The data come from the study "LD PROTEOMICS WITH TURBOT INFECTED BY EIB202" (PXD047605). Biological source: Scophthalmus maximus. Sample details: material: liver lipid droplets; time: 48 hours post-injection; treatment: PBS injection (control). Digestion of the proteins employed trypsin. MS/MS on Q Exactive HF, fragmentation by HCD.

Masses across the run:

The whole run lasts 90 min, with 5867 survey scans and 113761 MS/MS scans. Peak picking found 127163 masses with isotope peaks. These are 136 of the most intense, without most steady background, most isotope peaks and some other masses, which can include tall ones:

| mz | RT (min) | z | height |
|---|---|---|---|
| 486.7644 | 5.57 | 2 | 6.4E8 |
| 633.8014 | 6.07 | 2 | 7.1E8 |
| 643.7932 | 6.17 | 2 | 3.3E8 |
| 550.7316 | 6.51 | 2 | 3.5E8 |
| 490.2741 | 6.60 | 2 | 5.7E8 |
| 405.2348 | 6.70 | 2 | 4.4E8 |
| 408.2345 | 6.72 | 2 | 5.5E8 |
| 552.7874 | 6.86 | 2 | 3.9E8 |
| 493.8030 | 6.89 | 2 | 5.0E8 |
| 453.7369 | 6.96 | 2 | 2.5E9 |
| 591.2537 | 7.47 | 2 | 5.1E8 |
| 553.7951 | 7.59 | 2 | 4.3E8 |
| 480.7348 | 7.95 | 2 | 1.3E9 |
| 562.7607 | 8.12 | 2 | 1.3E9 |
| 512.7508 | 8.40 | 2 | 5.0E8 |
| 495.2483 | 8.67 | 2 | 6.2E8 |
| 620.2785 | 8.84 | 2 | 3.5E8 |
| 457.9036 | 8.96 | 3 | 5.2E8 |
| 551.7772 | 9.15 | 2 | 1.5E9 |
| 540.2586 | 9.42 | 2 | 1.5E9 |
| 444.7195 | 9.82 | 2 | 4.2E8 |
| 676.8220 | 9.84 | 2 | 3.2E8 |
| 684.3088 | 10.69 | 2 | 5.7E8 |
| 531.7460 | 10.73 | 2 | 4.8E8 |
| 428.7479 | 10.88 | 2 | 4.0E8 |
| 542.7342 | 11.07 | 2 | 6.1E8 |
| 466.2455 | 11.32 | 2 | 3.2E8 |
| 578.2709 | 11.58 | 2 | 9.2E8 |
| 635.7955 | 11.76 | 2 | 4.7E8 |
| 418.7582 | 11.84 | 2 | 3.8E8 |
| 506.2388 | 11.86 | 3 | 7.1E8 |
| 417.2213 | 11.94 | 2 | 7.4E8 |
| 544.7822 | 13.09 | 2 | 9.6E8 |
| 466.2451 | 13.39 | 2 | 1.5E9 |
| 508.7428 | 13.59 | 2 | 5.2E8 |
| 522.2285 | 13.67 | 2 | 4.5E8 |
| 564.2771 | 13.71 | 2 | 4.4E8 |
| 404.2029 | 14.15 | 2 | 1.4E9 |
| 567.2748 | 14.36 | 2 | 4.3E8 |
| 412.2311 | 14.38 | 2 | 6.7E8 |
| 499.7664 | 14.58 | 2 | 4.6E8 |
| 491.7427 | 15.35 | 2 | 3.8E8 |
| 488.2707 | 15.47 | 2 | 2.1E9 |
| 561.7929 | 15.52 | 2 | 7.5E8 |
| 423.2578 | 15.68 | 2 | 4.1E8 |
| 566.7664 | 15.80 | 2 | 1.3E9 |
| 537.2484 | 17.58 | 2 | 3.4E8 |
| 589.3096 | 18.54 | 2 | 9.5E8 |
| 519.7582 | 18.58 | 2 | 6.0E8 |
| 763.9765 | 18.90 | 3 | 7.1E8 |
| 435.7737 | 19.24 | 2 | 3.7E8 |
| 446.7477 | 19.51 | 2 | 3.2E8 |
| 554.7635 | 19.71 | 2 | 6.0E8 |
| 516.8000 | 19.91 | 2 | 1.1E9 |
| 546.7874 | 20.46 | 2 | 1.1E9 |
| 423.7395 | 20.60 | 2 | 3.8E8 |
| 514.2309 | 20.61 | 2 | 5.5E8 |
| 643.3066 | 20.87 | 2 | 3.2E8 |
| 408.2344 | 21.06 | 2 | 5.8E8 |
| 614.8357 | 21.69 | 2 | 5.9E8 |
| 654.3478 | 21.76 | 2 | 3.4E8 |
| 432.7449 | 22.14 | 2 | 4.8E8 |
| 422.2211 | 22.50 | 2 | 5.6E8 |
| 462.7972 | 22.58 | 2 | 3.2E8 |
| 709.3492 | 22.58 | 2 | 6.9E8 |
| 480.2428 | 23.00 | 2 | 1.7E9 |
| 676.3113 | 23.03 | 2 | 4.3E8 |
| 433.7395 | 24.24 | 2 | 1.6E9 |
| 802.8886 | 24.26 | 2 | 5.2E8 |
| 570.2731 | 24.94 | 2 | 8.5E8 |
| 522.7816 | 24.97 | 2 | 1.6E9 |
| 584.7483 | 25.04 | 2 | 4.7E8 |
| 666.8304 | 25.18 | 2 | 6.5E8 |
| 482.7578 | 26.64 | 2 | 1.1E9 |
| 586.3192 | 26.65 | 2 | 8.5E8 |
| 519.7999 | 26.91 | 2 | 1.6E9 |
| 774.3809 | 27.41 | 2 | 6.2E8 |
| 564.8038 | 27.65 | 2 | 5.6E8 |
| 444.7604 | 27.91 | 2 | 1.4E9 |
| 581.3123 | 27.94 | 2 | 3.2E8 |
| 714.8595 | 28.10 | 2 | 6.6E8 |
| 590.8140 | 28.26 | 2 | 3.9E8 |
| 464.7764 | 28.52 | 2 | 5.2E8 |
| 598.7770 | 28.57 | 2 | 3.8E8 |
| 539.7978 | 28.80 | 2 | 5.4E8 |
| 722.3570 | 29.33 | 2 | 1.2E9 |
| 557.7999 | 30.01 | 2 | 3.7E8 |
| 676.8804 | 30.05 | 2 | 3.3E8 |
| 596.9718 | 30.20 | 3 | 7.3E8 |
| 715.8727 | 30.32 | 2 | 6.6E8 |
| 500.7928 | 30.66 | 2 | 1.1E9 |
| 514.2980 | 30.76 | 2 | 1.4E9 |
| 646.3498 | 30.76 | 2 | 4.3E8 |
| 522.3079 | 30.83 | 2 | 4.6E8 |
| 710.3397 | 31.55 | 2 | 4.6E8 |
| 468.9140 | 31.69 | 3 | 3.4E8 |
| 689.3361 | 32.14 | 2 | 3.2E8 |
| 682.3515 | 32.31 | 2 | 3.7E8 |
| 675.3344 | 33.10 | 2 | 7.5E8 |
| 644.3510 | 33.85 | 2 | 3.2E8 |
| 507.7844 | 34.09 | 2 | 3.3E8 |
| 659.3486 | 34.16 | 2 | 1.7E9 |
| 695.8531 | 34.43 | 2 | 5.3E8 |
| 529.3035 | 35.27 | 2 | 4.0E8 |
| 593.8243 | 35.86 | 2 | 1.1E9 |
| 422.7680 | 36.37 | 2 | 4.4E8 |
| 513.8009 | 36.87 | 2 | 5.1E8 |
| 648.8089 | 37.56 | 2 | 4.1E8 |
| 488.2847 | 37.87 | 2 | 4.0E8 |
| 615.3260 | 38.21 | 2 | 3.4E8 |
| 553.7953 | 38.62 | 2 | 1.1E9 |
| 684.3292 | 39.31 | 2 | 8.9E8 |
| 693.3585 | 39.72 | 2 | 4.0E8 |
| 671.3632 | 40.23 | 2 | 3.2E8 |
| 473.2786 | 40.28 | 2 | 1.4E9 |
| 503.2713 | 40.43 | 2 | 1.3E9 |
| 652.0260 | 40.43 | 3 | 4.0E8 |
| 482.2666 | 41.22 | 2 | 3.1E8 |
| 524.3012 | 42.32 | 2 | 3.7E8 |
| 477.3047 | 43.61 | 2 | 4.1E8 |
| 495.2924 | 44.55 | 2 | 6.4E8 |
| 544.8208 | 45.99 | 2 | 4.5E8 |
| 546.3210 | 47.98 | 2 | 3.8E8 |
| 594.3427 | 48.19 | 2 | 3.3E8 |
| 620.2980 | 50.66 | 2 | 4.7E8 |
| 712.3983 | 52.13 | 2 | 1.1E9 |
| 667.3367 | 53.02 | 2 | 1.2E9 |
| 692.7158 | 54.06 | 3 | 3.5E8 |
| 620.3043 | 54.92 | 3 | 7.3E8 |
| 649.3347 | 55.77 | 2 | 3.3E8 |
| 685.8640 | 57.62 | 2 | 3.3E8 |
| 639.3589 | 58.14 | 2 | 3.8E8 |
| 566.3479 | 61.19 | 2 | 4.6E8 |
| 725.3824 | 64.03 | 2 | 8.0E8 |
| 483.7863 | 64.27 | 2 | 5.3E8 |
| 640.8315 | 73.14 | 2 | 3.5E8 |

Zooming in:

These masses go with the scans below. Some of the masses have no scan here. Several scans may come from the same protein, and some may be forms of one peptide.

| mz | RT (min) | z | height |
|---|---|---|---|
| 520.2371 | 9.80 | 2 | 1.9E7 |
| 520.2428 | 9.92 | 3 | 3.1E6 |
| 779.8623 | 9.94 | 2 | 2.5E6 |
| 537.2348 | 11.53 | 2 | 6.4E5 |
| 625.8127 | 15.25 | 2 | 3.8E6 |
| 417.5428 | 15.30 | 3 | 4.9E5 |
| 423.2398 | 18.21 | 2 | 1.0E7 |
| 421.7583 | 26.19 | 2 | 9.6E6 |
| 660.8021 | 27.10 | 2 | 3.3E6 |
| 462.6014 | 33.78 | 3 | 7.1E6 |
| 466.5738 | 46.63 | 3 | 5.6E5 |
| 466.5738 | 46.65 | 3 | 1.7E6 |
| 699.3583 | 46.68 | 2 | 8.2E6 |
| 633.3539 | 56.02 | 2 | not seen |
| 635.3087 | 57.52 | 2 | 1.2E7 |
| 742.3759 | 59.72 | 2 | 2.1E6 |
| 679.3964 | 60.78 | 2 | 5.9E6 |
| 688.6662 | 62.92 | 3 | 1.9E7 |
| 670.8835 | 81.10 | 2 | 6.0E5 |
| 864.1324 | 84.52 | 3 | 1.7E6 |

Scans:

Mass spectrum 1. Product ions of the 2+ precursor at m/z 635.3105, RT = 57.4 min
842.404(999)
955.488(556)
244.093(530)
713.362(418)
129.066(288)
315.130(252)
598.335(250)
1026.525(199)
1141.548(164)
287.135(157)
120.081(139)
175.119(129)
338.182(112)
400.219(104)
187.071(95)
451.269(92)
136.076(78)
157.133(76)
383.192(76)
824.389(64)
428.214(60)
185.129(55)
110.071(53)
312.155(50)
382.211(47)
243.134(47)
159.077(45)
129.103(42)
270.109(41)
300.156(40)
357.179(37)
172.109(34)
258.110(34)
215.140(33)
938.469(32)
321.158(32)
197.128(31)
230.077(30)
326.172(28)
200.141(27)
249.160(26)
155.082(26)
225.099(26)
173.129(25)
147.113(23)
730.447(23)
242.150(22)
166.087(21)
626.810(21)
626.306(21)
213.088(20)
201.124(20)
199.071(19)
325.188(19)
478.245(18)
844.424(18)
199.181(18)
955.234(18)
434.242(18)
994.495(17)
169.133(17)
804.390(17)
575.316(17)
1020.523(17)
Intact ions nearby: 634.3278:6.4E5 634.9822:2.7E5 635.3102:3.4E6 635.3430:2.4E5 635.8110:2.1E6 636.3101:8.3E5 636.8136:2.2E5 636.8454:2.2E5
Assignments:
y1 +R: 175.12
y2 +Y: 338.18
y3 +L: 451.27
y4 +F: 598.34
y5 +D: 713.36
y6 +E: 842.40
y7 +L: 955.49
y7^2: 478.25
y8 +A: 1026.53
y9 +D: 1141.55
b2 +GA: 129.07
b3 +D: 244.09
b4 +A: 315.13
b5 +L: 428.21
y2-17: 321.16
y3-17: 434.24
y6-18: 824.39
y7-17: 938.47
a4: 287.14
a5: 400.22
p-18^2: 626.31
AL-28 internal: 157.13
AD-28 internal: 159.08
AL internal: 185.13
AD internal: 187.07
LE-28 internal: 215.14
LE internal: 243.13
ADA internal: 258.11
DAL internal: 300.16
imm. F: 120.08
imm. Y: 136.08
p-18^2+i: 626.81
Likeliest peptide: GADALEDFLYR
Match confidence: 0.99

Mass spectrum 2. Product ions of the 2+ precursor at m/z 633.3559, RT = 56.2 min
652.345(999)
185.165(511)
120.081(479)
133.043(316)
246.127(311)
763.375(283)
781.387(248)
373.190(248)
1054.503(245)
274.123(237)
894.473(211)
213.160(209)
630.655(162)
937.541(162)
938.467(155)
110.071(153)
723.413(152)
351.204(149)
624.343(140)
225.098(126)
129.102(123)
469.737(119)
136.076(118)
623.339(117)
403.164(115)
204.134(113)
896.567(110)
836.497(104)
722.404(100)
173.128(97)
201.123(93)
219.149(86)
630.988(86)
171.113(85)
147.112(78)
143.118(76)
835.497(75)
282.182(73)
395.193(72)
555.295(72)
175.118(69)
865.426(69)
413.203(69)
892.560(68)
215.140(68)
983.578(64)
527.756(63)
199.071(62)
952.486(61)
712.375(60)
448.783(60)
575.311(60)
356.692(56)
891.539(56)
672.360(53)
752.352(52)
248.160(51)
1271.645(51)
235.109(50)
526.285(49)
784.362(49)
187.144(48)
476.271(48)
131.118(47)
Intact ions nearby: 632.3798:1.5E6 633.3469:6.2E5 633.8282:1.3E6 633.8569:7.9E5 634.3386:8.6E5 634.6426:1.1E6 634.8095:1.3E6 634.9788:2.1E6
Assignments:
y1 +K: 147.11
y2 +T: 248.16
y4 +VE: 476.27
y5 +F: 623.34
y6 +V: 722.40
y7 +L: 835.50
y1-18: 129.10
b2-18: 199.07
b4-18: 413.20
b5-18: 526.29
p-18^2: 624.34
imm. F: 120.08
Likeliest peptide: ESLTLVFVETK
Match confidence: 0.90

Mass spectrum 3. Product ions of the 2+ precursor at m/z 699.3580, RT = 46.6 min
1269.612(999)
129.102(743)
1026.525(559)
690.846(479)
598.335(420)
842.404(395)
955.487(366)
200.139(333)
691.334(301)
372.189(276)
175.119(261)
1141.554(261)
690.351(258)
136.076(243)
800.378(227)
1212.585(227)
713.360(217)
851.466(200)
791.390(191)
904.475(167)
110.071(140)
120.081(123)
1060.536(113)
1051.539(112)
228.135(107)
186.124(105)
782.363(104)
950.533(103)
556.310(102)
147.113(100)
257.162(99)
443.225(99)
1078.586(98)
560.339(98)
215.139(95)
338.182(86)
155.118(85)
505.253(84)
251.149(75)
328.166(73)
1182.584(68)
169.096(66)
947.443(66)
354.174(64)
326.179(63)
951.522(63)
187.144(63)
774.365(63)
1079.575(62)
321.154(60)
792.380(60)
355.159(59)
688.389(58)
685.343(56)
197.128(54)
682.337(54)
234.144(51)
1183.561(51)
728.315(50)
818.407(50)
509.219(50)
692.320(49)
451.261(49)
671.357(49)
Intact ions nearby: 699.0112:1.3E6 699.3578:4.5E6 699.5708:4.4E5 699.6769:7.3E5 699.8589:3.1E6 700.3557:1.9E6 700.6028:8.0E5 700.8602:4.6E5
Compared with scan 1, the neutral mass is about 128.09 Da heavier. The peaks in common include scan 1's y2, y3, y4, y5, y6, y7, y8 and y9. Moved by the same mass: that scan's b2 to 257.16 (b3 here), b3 to 372.19 (b4 here), b4 to 443.23 (b5 here), b5 to 556.31 (b6 here).
Assignments:
y1 +R: 175.12
y2 +Y: 338.18
y3 +L: 451.26
y4 +F: 598.34
y5 +D: 713.36
y6 +E: 842.40
y7 +L: 955.49
y8 +A: 1026.53
y9 +D: 1141.55
y10 +A: 1212.59
y11 +G: 1269.61
b2 +KG: 186.12
b3 +A: 257.16
b4 +D: 372.19
b5 +A: 443.23
b6 +L: 556.31
b7 +E: 685.34
b8 +D: 800.38
b9 +F: 947.44
b10 +L: 1060.54
y2-17: 321.15
y8-17^2: 505.25
b2-17: 169.10
b4-18: 354.17
b4-17: 355.16
b8-18: 782.36
p-18^2: 690.35
p-17^2: 690.85
imm. F: 120.08
imm. Y: 136.08
Likeliest peptide: KGADALEDFLYR
Match confidence: 0.99
Probable second peptide in the scan: NINADEAAAM[+15.9949]GAVYQAAALSK, charge 3, m/z 699.01; its peaks: y1 147.11, b2 228.14, y2 234.14, y6 560.34, b7 728.32, y8 851.47, y9 950.53, y11 1078.59

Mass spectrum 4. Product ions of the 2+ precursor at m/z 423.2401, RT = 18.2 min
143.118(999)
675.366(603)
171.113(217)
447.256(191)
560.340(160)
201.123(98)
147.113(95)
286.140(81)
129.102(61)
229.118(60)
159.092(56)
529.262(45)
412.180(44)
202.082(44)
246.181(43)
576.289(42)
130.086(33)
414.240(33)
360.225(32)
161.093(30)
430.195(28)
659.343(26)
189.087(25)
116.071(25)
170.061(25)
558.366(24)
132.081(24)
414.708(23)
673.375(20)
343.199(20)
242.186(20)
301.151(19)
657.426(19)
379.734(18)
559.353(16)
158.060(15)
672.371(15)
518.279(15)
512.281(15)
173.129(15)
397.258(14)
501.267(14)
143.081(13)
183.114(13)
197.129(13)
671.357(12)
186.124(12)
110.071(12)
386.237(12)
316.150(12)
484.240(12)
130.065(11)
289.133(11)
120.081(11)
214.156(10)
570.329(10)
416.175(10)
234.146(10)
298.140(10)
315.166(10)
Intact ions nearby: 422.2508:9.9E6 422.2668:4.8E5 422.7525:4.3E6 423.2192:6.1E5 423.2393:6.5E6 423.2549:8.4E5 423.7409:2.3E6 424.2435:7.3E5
Assignments:
y1 +K: 147.11
y2 +V: 246.18
y3 +N: 360.23
y4 +S: 447.26
y5 +I: 560.34
y6 +D: 675.37
b2 +GL: 171.11
b3 +D: 286.14
y1-18: 129.10
y1-17: 130.09
y3-17: 343.20
a2: 143.12
IS-28 internal: 173.13
IS-18 internal: 183.11
IS internal: 201.12
SN internal: 202.08
LD internal: 229.12
DIS-18 internal: 298.14
SNV internal: 301.15
ISN internal: 315.17
DIS internal: 316.15
DISN internal: 430.20
Likeliest peptide: GLDISNVK
Match confidence: 0.90

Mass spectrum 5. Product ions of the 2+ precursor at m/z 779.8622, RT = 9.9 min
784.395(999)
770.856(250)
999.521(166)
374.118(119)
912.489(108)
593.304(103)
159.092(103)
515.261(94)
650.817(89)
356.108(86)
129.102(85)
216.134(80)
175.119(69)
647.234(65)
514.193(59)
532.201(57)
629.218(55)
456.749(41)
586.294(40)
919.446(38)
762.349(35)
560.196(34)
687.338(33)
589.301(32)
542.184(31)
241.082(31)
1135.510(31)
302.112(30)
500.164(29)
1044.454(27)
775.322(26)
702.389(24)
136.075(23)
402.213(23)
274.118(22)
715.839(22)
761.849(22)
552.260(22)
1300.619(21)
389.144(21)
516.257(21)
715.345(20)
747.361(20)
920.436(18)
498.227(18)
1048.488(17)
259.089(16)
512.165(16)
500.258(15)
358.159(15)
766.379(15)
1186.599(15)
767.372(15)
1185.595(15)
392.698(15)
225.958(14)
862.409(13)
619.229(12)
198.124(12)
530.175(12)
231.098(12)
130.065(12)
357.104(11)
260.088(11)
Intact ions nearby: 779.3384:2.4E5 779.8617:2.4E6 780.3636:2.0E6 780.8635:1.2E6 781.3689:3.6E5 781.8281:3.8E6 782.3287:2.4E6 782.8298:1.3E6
Assignments:
y1 +R: 175.12
y4 +PNE: 515.26
y5 +A: 586.29
y6 +T: 687.34
y7 +P: 784.40
y7^2: 392.70
y8 +K: 912.49
y8^2: 456.75
y9 +S: 999.52
y9^2: 500.26
y10 +W: 1185.60
y10^2: 593.30
y11 +D: 1300.62
y11^2: 650.82
y12^2 +E: 715.35
b2 +EE: 259.09
b3 +D: 374.12
b4 +W: 560.20
b5 +S: 647.23
b6 +K: 775.32
b9 +PTA: 1044.45
y4-17: 498.23
y7-18: 766.38
y7-17: 767.37
b2-18: 241.08
b3-18: 356.11
b4-18: 542.18
b5-18: 629.22
a2: 231.10
a4: 532.20
p-18^2: 770.86
SK-18 internal: 198.12
SK internal: 216.13
WS internal: 274.12
DW internal: 302.11
DWS internal: 389.14
WSK internal: 402.21
imm. W: 159.09
y10+i: 1186.60
Likeliest peptide: EEDWSKPTAPNER
Match confidence: 0.99

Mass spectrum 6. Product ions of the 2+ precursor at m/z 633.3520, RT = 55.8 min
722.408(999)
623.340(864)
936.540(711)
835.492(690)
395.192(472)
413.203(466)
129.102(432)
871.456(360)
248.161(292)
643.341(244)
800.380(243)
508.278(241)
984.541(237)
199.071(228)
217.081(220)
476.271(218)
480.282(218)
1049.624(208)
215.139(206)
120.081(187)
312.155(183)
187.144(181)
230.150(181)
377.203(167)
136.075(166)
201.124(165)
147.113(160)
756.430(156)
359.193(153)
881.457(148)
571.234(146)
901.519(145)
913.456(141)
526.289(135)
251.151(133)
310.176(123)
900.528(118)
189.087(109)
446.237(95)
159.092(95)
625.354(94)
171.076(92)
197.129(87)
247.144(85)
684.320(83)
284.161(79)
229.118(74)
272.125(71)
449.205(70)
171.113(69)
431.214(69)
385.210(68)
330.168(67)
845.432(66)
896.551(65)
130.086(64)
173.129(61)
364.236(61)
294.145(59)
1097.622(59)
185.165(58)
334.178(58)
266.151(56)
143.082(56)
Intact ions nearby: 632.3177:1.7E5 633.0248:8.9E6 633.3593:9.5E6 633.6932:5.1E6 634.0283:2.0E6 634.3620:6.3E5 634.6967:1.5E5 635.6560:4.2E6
Same precursor as scan 2 and at about the same time. Shared peaks include that scan's y1, y2, y4, y5, y6 and y7.
Assignments:
y1 +K: 147.11
y2 +T: 248.16
y3 +E: 377.20
y4 +V: 476.27
y5 +F: 623.34
y6 +V: 722.41
y7 +L: 835.49
y8 +T: 936.54
y9 +L: 1049.62
b2 +ES: 217.08
b3 +L: 330.17
b4 +T: 431.21
y1-18: 129.10
y1-17: 130.09
y2-18: 230.15
y3-18: 359.19
b2-18: 199.07
b3-18: 312.16
b4-18: 413.20
b5-18: 526.29
b6-18: 625.35
a2: 189.09
SL-28 internal: 173.13
LT-28 internal: 187.14
LT-18 internal: 197.13
SL internal: 201.12
LT internal: 215.14
VE internal: 229.12
VF internal: 247.14
imm. F: 120.08
Likeliest peptide: ESLTLVFVETK
Match confidence: 0.99
Probable second peptide in the scan: TKPTDQELLDLYGLYK, charge 3, m/z 633.00; its peaks: y2 310.18, y4 480.28, y5 643.34, y6 756.43, b7 800.38, y7 871.46, b8 913.46, y8 984.54, y9 1097.62

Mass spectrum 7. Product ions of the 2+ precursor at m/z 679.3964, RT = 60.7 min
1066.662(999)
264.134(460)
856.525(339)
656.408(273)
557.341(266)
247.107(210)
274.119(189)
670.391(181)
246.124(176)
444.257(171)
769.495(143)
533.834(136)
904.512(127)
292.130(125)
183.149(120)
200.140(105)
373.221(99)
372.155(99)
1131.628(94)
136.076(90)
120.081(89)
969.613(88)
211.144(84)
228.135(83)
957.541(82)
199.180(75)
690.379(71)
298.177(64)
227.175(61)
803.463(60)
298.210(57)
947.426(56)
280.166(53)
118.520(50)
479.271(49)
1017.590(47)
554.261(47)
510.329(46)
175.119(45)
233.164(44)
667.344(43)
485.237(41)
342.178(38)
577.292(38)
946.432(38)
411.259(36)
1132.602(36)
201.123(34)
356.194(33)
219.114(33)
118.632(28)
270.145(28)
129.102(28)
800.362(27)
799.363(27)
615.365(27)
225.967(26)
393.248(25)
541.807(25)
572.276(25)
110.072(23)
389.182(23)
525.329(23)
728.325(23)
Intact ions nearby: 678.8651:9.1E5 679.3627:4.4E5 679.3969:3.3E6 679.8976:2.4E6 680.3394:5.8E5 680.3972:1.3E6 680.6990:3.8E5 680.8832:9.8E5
Assignments:
y1 +R: 175.12
y3 +PT: 373.22
y4 +A: 444.26
y5 +L: 557.34
y6 +V: 656.41
y7 +L: 769.50
y8 +S: 856.53
y9 +L: 969.61
y10 +P: 1066.66
y10^2: 533.83
y11^2 +Y: 615.37
b2 +QY: 292.13
b3 +P: 389.18
y3-17: 356.19
b2-18: 274.12
b3-17: 372.16
b4-17: 485.24
b5-17: 572.28
a2: 264.13
p-18^2: 670.39
PL-28 internal: 183.15
LS internal: 201.12
PL internal: 211.14
APT internal: 270.15
PLS-18 internal: 280.17
PLS internal: 298.18
PLSL internal: 411.26
PLSLV internal: 510.33
imm. Y: 136.08
Likeliest peptide: QYPLSLVLAPTR
Match confidence: 0.99
Probable second peptide in the scan: NLNLTILSEVSR, charge 2, m/z 679.89; its peaks: b2 228.14, b3 342.18, y5 577.29, y6 690.38, y7 803.46, y8 904.51, y9 1017.59

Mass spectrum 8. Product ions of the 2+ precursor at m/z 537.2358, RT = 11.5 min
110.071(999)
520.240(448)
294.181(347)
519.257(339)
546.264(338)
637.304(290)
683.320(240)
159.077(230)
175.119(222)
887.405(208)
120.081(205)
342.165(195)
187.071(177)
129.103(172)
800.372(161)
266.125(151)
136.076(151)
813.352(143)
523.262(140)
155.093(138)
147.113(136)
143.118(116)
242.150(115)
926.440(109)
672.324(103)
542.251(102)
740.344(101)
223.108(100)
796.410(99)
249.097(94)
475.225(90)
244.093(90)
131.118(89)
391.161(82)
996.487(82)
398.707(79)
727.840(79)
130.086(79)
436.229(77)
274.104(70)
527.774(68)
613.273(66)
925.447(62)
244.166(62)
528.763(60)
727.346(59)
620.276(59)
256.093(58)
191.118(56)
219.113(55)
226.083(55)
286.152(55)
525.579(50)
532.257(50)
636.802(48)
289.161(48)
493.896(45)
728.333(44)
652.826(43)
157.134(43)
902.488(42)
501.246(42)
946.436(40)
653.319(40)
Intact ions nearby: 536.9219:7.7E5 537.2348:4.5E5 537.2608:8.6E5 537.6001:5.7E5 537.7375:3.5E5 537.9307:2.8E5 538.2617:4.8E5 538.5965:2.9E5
Assignments:
y1 +R: 175.12
y3 +GG: 289.16
y4 +F: 436.23
y5 +S: 523.26
y6 +N: 637.30
y7 +Y: 800.37
y8 +S: 887.41
b2 +DA: 187.07
b3 +S: 274.10
y6-17: 620.28
b3-18: 256.09
a2: 159.08
imm. F: 120.08
imm. Y: 136.08
Likeliest peptide: DASYNSFGGR
Match confidence: 0.99
Probable second peptide in the scan: HQAFEAELHANADR, charge 3, m/z 536.92; its peaks: b2 266.13, y4 475.23, y5 546.26, b5 613.27, y6 683.32, y7 796.41, b7 813.35, y8 925.45, b8 926.44, y9 996.49

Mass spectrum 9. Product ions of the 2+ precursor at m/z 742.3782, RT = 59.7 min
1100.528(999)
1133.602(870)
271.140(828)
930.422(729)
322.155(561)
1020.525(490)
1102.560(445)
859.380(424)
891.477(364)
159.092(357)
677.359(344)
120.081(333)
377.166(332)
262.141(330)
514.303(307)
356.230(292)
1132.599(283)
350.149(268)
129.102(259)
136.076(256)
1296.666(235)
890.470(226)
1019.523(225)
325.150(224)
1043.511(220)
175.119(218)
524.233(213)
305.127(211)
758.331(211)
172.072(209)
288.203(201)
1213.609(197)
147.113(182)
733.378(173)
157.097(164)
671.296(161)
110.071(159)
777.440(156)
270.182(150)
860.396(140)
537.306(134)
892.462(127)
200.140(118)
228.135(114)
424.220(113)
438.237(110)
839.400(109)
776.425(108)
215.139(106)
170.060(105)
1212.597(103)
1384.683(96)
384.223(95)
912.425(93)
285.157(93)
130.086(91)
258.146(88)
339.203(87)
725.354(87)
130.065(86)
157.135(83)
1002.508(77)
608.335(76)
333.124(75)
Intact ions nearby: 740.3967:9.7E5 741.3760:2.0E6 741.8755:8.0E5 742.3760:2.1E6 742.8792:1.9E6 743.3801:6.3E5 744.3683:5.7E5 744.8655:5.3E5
Assignments:
y1 +K: 147.11
y2 +D: 262.14
y3 +N[+0.9840]: 377.17
y4 +F: 524.23
y5 +F: 671.30
y6 +S: 758.33
y7 +T: 859.38
y8 +A: 930.42
y9 +L: 1043.51
y10 +G: 1100.53
y11 +L: 1213.61
y13 +GN: 1384.68
b2 +VG: 157.10
b3 +N: 271.14
b4 +L: 384.22
y1-17: 130.09
y8-18: 912.43
b5-17: 424.22
b6-17: 537.31
b7-17: 608.34
a2: 129.10
a4: 356.23
p-18^2: 733.38
GN internal: 172.07
NL-28 internal: 200.14
NL internal: 228.14
GNL internal: 285.16
imm. F: 120.08
Likeliest peptide: VGNLGLATSFFN[+0.9840]DK
Match confidence: 0.99

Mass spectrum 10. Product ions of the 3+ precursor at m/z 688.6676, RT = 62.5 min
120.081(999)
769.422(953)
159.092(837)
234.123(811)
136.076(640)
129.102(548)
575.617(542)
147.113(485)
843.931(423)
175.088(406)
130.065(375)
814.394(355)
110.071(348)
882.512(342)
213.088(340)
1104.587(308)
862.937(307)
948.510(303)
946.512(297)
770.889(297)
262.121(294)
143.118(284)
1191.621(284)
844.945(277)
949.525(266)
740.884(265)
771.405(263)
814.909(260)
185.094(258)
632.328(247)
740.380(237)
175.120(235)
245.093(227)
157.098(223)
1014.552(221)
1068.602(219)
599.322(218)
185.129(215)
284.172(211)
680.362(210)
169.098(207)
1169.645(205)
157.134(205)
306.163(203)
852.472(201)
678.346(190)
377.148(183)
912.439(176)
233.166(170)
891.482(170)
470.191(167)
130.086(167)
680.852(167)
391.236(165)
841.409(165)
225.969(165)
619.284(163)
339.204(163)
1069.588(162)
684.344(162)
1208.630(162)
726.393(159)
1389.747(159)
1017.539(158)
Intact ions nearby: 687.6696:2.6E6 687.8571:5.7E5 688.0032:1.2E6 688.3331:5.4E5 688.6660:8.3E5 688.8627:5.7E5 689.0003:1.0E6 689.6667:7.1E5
Assignments:
y1 +K: 147.11
y2 +H: 284.17
y5 +SDL: 599.32
y7 +GL: 769.42
y8 +I: 882.51
y9 +W: 1068.60
y10 +T: 1169.65
y12 +GY: 1389.75
y15^2 +PAE: 843.93
b2 +NF: 262.12
b3 +D: 377.15
y1-18: 129.10
y1-17: 130.09
b2-17: 245.09
a2: 234.12
imm. H: 110.07
imm. F: 120.08
imm. Y: 136.08
imm. W: 159.09
Likeliest peptide: NFDPAEGYTWIGLSDLHK picked at isotope +1
Match confidence: 0.90

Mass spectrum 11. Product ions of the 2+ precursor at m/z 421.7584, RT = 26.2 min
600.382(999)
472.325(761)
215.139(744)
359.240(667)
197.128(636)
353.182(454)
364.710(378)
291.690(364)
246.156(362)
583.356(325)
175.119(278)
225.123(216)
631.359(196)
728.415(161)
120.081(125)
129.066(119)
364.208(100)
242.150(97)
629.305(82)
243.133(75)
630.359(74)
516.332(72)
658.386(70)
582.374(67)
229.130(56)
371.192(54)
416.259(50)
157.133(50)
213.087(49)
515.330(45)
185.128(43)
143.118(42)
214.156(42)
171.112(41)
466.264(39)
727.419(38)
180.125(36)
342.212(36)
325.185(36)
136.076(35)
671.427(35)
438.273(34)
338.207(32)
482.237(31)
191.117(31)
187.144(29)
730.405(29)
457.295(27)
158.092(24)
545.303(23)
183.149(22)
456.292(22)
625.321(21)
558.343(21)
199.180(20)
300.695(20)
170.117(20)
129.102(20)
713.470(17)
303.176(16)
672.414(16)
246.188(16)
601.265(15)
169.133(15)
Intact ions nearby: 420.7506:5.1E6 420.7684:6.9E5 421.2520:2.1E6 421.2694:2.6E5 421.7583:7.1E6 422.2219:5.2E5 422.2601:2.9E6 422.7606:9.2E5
Assignments:
y1 +R: 175.12
y2 +A: 246.16
y3 +L: 359.24
y4 +I: 472.33
y5 +Q: 600.38
y5^2: 300.70
y6 +I: 713.47
b2 +EI: 243.13
b3 +Q: 371.19
y1-17: 158.09
y2-17: 229.13
y3-17: 342.21
y5-17: 583.36
b2-18: 225.12
b3-18: 353.18
b4-18: 466.26
a2: 215.14
LA-28 internal: 157.13
LA internal: 185.13
IQ-28 internal: 214.16
IQ internal: 242.15
Likeliest peptide: EIQILAR
Match confidence: 0.99

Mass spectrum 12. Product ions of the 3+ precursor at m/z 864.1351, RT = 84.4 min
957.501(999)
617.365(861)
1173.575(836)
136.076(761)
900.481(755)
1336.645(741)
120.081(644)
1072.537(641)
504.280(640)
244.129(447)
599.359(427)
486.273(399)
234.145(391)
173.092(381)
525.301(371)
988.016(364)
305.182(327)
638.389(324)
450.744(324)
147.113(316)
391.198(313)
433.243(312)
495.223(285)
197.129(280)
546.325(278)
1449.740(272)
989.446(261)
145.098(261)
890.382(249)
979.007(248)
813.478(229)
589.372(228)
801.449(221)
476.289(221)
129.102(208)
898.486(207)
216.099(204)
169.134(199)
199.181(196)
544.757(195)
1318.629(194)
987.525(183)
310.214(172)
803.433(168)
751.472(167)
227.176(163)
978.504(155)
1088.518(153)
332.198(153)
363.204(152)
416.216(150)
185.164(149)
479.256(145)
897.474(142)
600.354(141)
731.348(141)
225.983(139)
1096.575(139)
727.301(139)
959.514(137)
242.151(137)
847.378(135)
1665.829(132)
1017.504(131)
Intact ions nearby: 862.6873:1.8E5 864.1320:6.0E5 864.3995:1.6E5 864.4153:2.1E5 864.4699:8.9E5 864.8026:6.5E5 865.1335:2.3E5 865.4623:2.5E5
Assignments:
y1 +K: 147.11
y2 +S: 234.15
y3 +A: 305.18
y4 +Q: 433.24
y5 +L: 546.33
y8 +GEA: 803.43
y9 +P: 900.48
y9^2: 450.74
y10 +G: 957.50
y10^2: 479.26
y11 +D: 1072.54
y12 +T: 1173.58
y13 +Y: 1336.65
y14 +I: 1449.74
y19^2: 987.53
b2 +TA: 173.09
b3 +A: 244.13
b4 +F: 391.20
b5 +L: 504.28
b6 +L: 617.37
b8 +PV: 813.48
y1-18: 129.10
y4-17: 416.22
y13-18: 1318.63
y19-18^2: 978.50
y19-17^2: 979.01
b5-18: 486.27
b6-18: 599.36
a2: 145.10
a4: 363.20
a5: 476.29
a6: 589.37
PV-28 internal: 169.13
PV internal: 197.13
LL-28 internal: 199.18
SQ internal: 216.10
LL internal: 227.18
QI internal: 242.15
LPV internal: 310.21
AFL internal: 332.20
PVLSQ internal: 525.30
PVLSQI internal: 638.39
imm. F: 120.08
imm. Y: 136.08
Likeliest peptide: TAAFLLPVLSQIYTDGPGEALQASK
Match confidence: 0.98

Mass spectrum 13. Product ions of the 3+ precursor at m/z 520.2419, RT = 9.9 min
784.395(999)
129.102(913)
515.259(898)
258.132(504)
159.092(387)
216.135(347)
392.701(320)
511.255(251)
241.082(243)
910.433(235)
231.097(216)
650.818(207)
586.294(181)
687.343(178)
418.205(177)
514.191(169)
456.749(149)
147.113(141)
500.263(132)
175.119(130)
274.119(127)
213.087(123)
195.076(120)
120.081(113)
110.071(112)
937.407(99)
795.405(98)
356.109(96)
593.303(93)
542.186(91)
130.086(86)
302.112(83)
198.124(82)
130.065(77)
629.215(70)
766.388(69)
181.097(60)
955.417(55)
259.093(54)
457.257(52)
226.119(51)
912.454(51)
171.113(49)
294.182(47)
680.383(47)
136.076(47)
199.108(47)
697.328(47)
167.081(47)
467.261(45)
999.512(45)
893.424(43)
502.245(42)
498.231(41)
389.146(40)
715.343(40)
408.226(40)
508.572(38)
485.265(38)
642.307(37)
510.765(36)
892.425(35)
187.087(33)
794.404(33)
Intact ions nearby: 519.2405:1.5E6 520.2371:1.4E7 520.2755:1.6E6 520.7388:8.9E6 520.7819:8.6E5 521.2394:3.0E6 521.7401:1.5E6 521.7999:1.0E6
Same neutral mass as scan 5, at another charge and at about the same time. Recurring here: scan 5's y6, y7, y7^2, y8^2, y9^2, y10^2, y11^2 and y12^2.
Assignments:
y1 +R: 175.12
y3 +NE: 418.21
y4 +P: 515.26
y4^2: 258.13
y5 +A: 586.29
y6 +T: 687.34
y7 +P: 784.40
y7^2: 392.70
y8^2 +K: 456.75
y9^2 +S: 500.26
y10^2 +W: 593.30
y11^2 +D: 650.82
y12^2 +E: 715.34
b2 +EE: 259.09
y4-17: 498.23
y7-18: 766.39
y11-17^2: 642.31
b2-18: 241.08
b3-18: 356.11
b4-18: 542.19
b5-18: 629.22
b8-18: 955.42
a2: 231.10
PT-28 internal: 171.11
PT-18 internal: 181.10
SK-18 internal: 198.12
PT internal: 199.11
SK internal: 216.14
WS internal: 274.12
DW internal: 302.11
DWS internal: 389.15
imm. W: 159.09
Likeliest peptide: EEDWSKPTAPNER
Match confidence: 0.99

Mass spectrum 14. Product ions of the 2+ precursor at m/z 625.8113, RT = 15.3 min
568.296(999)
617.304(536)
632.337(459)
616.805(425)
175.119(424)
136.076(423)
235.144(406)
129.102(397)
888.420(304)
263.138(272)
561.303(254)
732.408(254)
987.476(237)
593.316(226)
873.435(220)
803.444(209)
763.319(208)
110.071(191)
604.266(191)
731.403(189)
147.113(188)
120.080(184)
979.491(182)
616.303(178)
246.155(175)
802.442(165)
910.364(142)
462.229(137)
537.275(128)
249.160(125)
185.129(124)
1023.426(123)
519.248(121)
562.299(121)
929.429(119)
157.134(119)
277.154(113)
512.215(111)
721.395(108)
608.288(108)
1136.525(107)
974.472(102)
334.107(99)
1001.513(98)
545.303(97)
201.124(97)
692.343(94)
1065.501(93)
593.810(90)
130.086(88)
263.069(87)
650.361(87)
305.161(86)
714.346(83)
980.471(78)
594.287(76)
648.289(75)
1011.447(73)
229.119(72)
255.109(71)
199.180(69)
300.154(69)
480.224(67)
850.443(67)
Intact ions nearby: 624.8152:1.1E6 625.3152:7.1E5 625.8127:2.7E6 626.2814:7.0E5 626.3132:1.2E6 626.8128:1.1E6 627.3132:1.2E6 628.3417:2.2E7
Assignments:
y1 +R: 175.12
y4 +SQF: 537.28
y5 +L: 650.36
y6 +A: 721.40
y7 +E: 850.44
y8 +E: 979.49
y9^2 +R: 568.30
b6: 714.35
b8 +SQ: 929.43
y2-17: 305.16
b2-17: 255.11
b4-18: 512.22
p-18^2: 616.81
p-17^2: 617.30
imm. F: 120.08
Likeliest peptide: DREEALSQFR
Match confidence: 0.99
Probable second peptide in the scan: LADM[+15.9949]AVAVESAR, charge 2, m/z 624.82; its peaks: b2 185.13, y2 246.16, b3 300.15, y4 462.23, y5 561.30, y6 632.34, y7 731.40, y8 802.44

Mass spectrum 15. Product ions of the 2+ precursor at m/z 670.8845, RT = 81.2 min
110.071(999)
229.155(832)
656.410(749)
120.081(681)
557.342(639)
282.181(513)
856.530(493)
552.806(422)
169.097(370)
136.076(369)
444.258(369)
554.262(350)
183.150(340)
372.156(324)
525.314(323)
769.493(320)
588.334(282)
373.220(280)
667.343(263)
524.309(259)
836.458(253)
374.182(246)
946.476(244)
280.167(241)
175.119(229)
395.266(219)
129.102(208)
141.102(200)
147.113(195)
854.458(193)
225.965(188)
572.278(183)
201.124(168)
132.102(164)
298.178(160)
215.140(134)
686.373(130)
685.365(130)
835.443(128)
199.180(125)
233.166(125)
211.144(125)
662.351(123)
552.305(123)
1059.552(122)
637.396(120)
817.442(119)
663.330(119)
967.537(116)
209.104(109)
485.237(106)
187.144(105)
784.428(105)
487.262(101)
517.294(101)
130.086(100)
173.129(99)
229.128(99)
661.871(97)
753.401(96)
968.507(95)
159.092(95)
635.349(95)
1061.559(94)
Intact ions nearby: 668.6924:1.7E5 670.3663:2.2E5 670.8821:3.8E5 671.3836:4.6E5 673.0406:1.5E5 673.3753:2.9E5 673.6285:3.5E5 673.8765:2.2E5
Relative to scan 7, the neutral mass is about 17.02 Da lighter. The peaks in common include that scan's y1, y3, y4, y5, y6, y7 and y8. Moved by the same mass: that scan's b3 to 372.16.
Assignments:
y1 +R: 175.12
y3 +PT: 373.22
y4 +A: 444.26
y5 +L: 557.34
y6 +V: 656.41
y7 +L: 769.49
y8 +S: 856.53
b3 +[-17.0265]-QYP: 372.16
b4 +L: 485.24
b5 +S: 572.28
b6 +L: 685.37
b7 +V: 784.43
b5-18: 554.26
b6-18: 667.34
p-18^2: 661.87
PLS-18 internal: 280.17
LAP internal: 282.18
PLS internal: 298.18
imm. Y: 136.08
Likeliest peptide: [-17.0265]-QYPLSLVLAPTR
Match confidence: 0.99

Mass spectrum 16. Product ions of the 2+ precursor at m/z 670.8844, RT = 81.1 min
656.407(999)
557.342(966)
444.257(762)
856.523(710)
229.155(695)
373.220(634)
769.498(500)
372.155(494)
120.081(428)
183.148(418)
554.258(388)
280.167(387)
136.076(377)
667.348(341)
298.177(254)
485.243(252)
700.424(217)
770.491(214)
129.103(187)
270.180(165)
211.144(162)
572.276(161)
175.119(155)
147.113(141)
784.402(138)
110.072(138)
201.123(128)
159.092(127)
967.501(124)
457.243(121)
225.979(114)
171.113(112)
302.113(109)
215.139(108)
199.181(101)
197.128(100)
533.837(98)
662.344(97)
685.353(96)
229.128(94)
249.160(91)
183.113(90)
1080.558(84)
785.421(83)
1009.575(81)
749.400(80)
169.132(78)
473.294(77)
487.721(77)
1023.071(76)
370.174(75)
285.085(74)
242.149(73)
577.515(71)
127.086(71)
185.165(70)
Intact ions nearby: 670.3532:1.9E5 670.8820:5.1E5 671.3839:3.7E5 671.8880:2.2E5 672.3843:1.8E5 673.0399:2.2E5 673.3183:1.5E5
Same precursor as scan 15 and at about the same time. Recurring here: that scan's b6, y1, y3, y4, y5, y6, y7 and y8.
Assignments:
y1 +R: 175.12
y3 +PT: 373.22
y4 +A: 444.26
y5 +L: 557.34
y6 +V: 656.41
y7 +L: 769.50
y8 +S: 856.52
y10^2 +PL: 533.84
b3 +[-17.0265]-QYP: 372.16
b4 +L: 485.24
b5 +S: 572.28
b6 +L: 685.35
b5-18: 554.26
b6-18: 667.35
a4: 457.24
LS-18 internal: 183.11
PL-28 internal: 183.15
LS internal: 201.12
PL internal: 211.14
PLS-18 internal: 280.17
PLS internal: 298.18
imm. Y: 136.08
Likeliest peptide: [-17.0265]-QYPLSLVLAPTR
Match confidence: 0.99

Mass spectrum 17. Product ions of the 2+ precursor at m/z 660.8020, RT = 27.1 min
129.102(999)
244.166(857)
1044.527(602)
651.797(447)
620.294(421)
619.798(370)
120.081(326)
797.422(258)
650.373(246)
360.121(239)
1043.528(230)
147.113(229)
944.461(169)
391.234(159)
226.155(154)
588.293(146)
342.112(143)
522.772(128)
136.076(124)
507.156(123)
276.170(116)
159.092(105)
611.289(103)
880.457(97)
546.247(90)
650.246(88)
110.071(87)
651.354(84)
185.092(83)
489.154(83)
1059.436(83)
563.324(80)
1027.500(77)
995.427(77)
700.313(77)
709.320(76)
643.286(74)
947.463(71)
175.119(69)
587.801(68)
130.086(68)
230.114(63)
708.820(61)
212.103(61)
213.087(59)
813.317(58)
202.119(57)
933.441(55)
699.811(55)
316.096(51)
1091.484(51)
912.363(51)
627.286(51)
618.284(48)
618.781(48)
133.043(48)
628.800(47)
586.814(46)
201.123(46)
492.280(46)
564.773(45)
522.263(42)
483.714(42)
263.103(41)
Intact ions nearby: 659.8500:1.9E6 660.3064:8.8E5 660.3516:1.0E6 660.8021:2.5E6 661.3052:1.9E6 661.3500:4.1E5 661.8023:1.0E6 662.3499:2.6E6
Assignments:
y1 +K: 147.11
y2 +P: 244.17
y3 +F: 391.23
y4 +T: 492.28
y5 +A: 563.32
y7 +FS: 797.42
y8 +M[+15.9949]: 944.46
y9 +M[+15.9949]: 1091.48
y9^2: 546.25
b2 +QT: 230.11
y1-18: 129.10
y1-17: 130.09
y2-18: 226.16
y8-64: 880.46
b2-18: 212.10
b2-17: 213.09
b3-17: 360.12
b4-17: 507.16
b8-18: 912.36
b9-18: 1059.44
a2: 202.12
p-64^2: 628.80
p-18^2: 651.80
imm. F: 120.08
Likeliest peptide: QTM[+15.9949]M[+15.9949]FSATFPK
Match confidence: 0.99

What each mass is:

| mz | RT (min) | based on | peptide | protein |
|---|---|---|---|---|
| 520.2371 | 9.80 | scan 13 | EEDWSKPTAPNER | RNA helicase (A0A2U9CAT0) |
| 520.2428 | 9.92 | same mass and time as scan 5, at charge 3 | EEDWSKPTAPNER | RNA helicase (A0A2U9CAT0) |
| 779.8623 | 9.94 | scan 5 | EEDWSKPTAPNER | RNA helicase (A0A2U9CAT0) |
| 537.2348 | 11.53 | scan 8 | DASYNSFGGR | RNA helicase (A0A2U9CAT0) |
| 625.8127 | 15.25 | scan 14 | DREEALSQFR | a variant or close relative of RNA helicase (A0A2U9CAT0) |
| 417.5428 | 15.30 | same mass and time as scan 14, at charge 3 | DREEALSQFR | a variant or close relative of RNA helicase (A0A2U9CAT0) |
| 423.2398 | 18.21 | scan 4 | GLDISNVK | RNA helicase (A0A2U9CAT0) |
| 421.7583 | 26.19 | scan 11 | EIQILAR | RNA helicase (A0A2U9CAT0) |
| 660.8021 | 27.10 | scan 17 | QTM[+15.9949]M[+15.9949]FSATFPK | RNA helicase (A0A2U9CAT0) |
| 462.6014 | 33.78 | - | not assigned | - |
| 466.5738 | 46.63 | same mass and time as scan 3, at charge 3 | KGADALEDFLYR | RNA helicase (A0A2U9CAT0) |
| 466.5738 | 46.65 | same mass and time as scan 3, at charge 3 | KGADALEDFLYR | RNA helicase (A0A2U9CAT0) |
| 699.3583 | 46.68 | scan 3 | KGADALEDFLYR | RNA helicase (A0A2U9CAT0) |
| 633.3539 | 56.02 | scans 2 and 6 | ESLTLVFVETK | RNA helicase (A0A2U9CAT0) |
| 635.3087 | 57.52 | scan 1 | GADALEDFLYR | RNA helicase (A0A2U9CAT0) |
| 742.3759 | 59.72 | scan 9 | VGNLGLATSFFN[+0.9840]DK | RNA helicase (A0A2U9CAT0) |
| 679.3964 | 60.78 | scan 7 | QYPLSLVLAPTR | RNA helicase (A0A2U9CAT0) |
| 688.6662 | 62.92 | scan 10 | NFDPAEGYTWIGLSDLHK picked at isotope +1 | - |
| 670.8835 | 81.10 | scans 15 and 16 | [-17.0265]-QYPLSLVLAPTR | RNA helicase (A0A2U9CAT0) |
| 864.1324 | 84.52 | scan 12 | TAAFLLPVLSQIYTDGPGEALQASK | RNA helicase (A0A2U9CAT0) |

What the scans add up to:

- Scans 1, 2, 3, 4, 5, 6, 7, 8, 9, 11, 12, 13, 14, 15, 16 and 17: 12 peptides of RNA helicase (SMAX5B_015298, A0A2U9CAT0) or of its close relatives.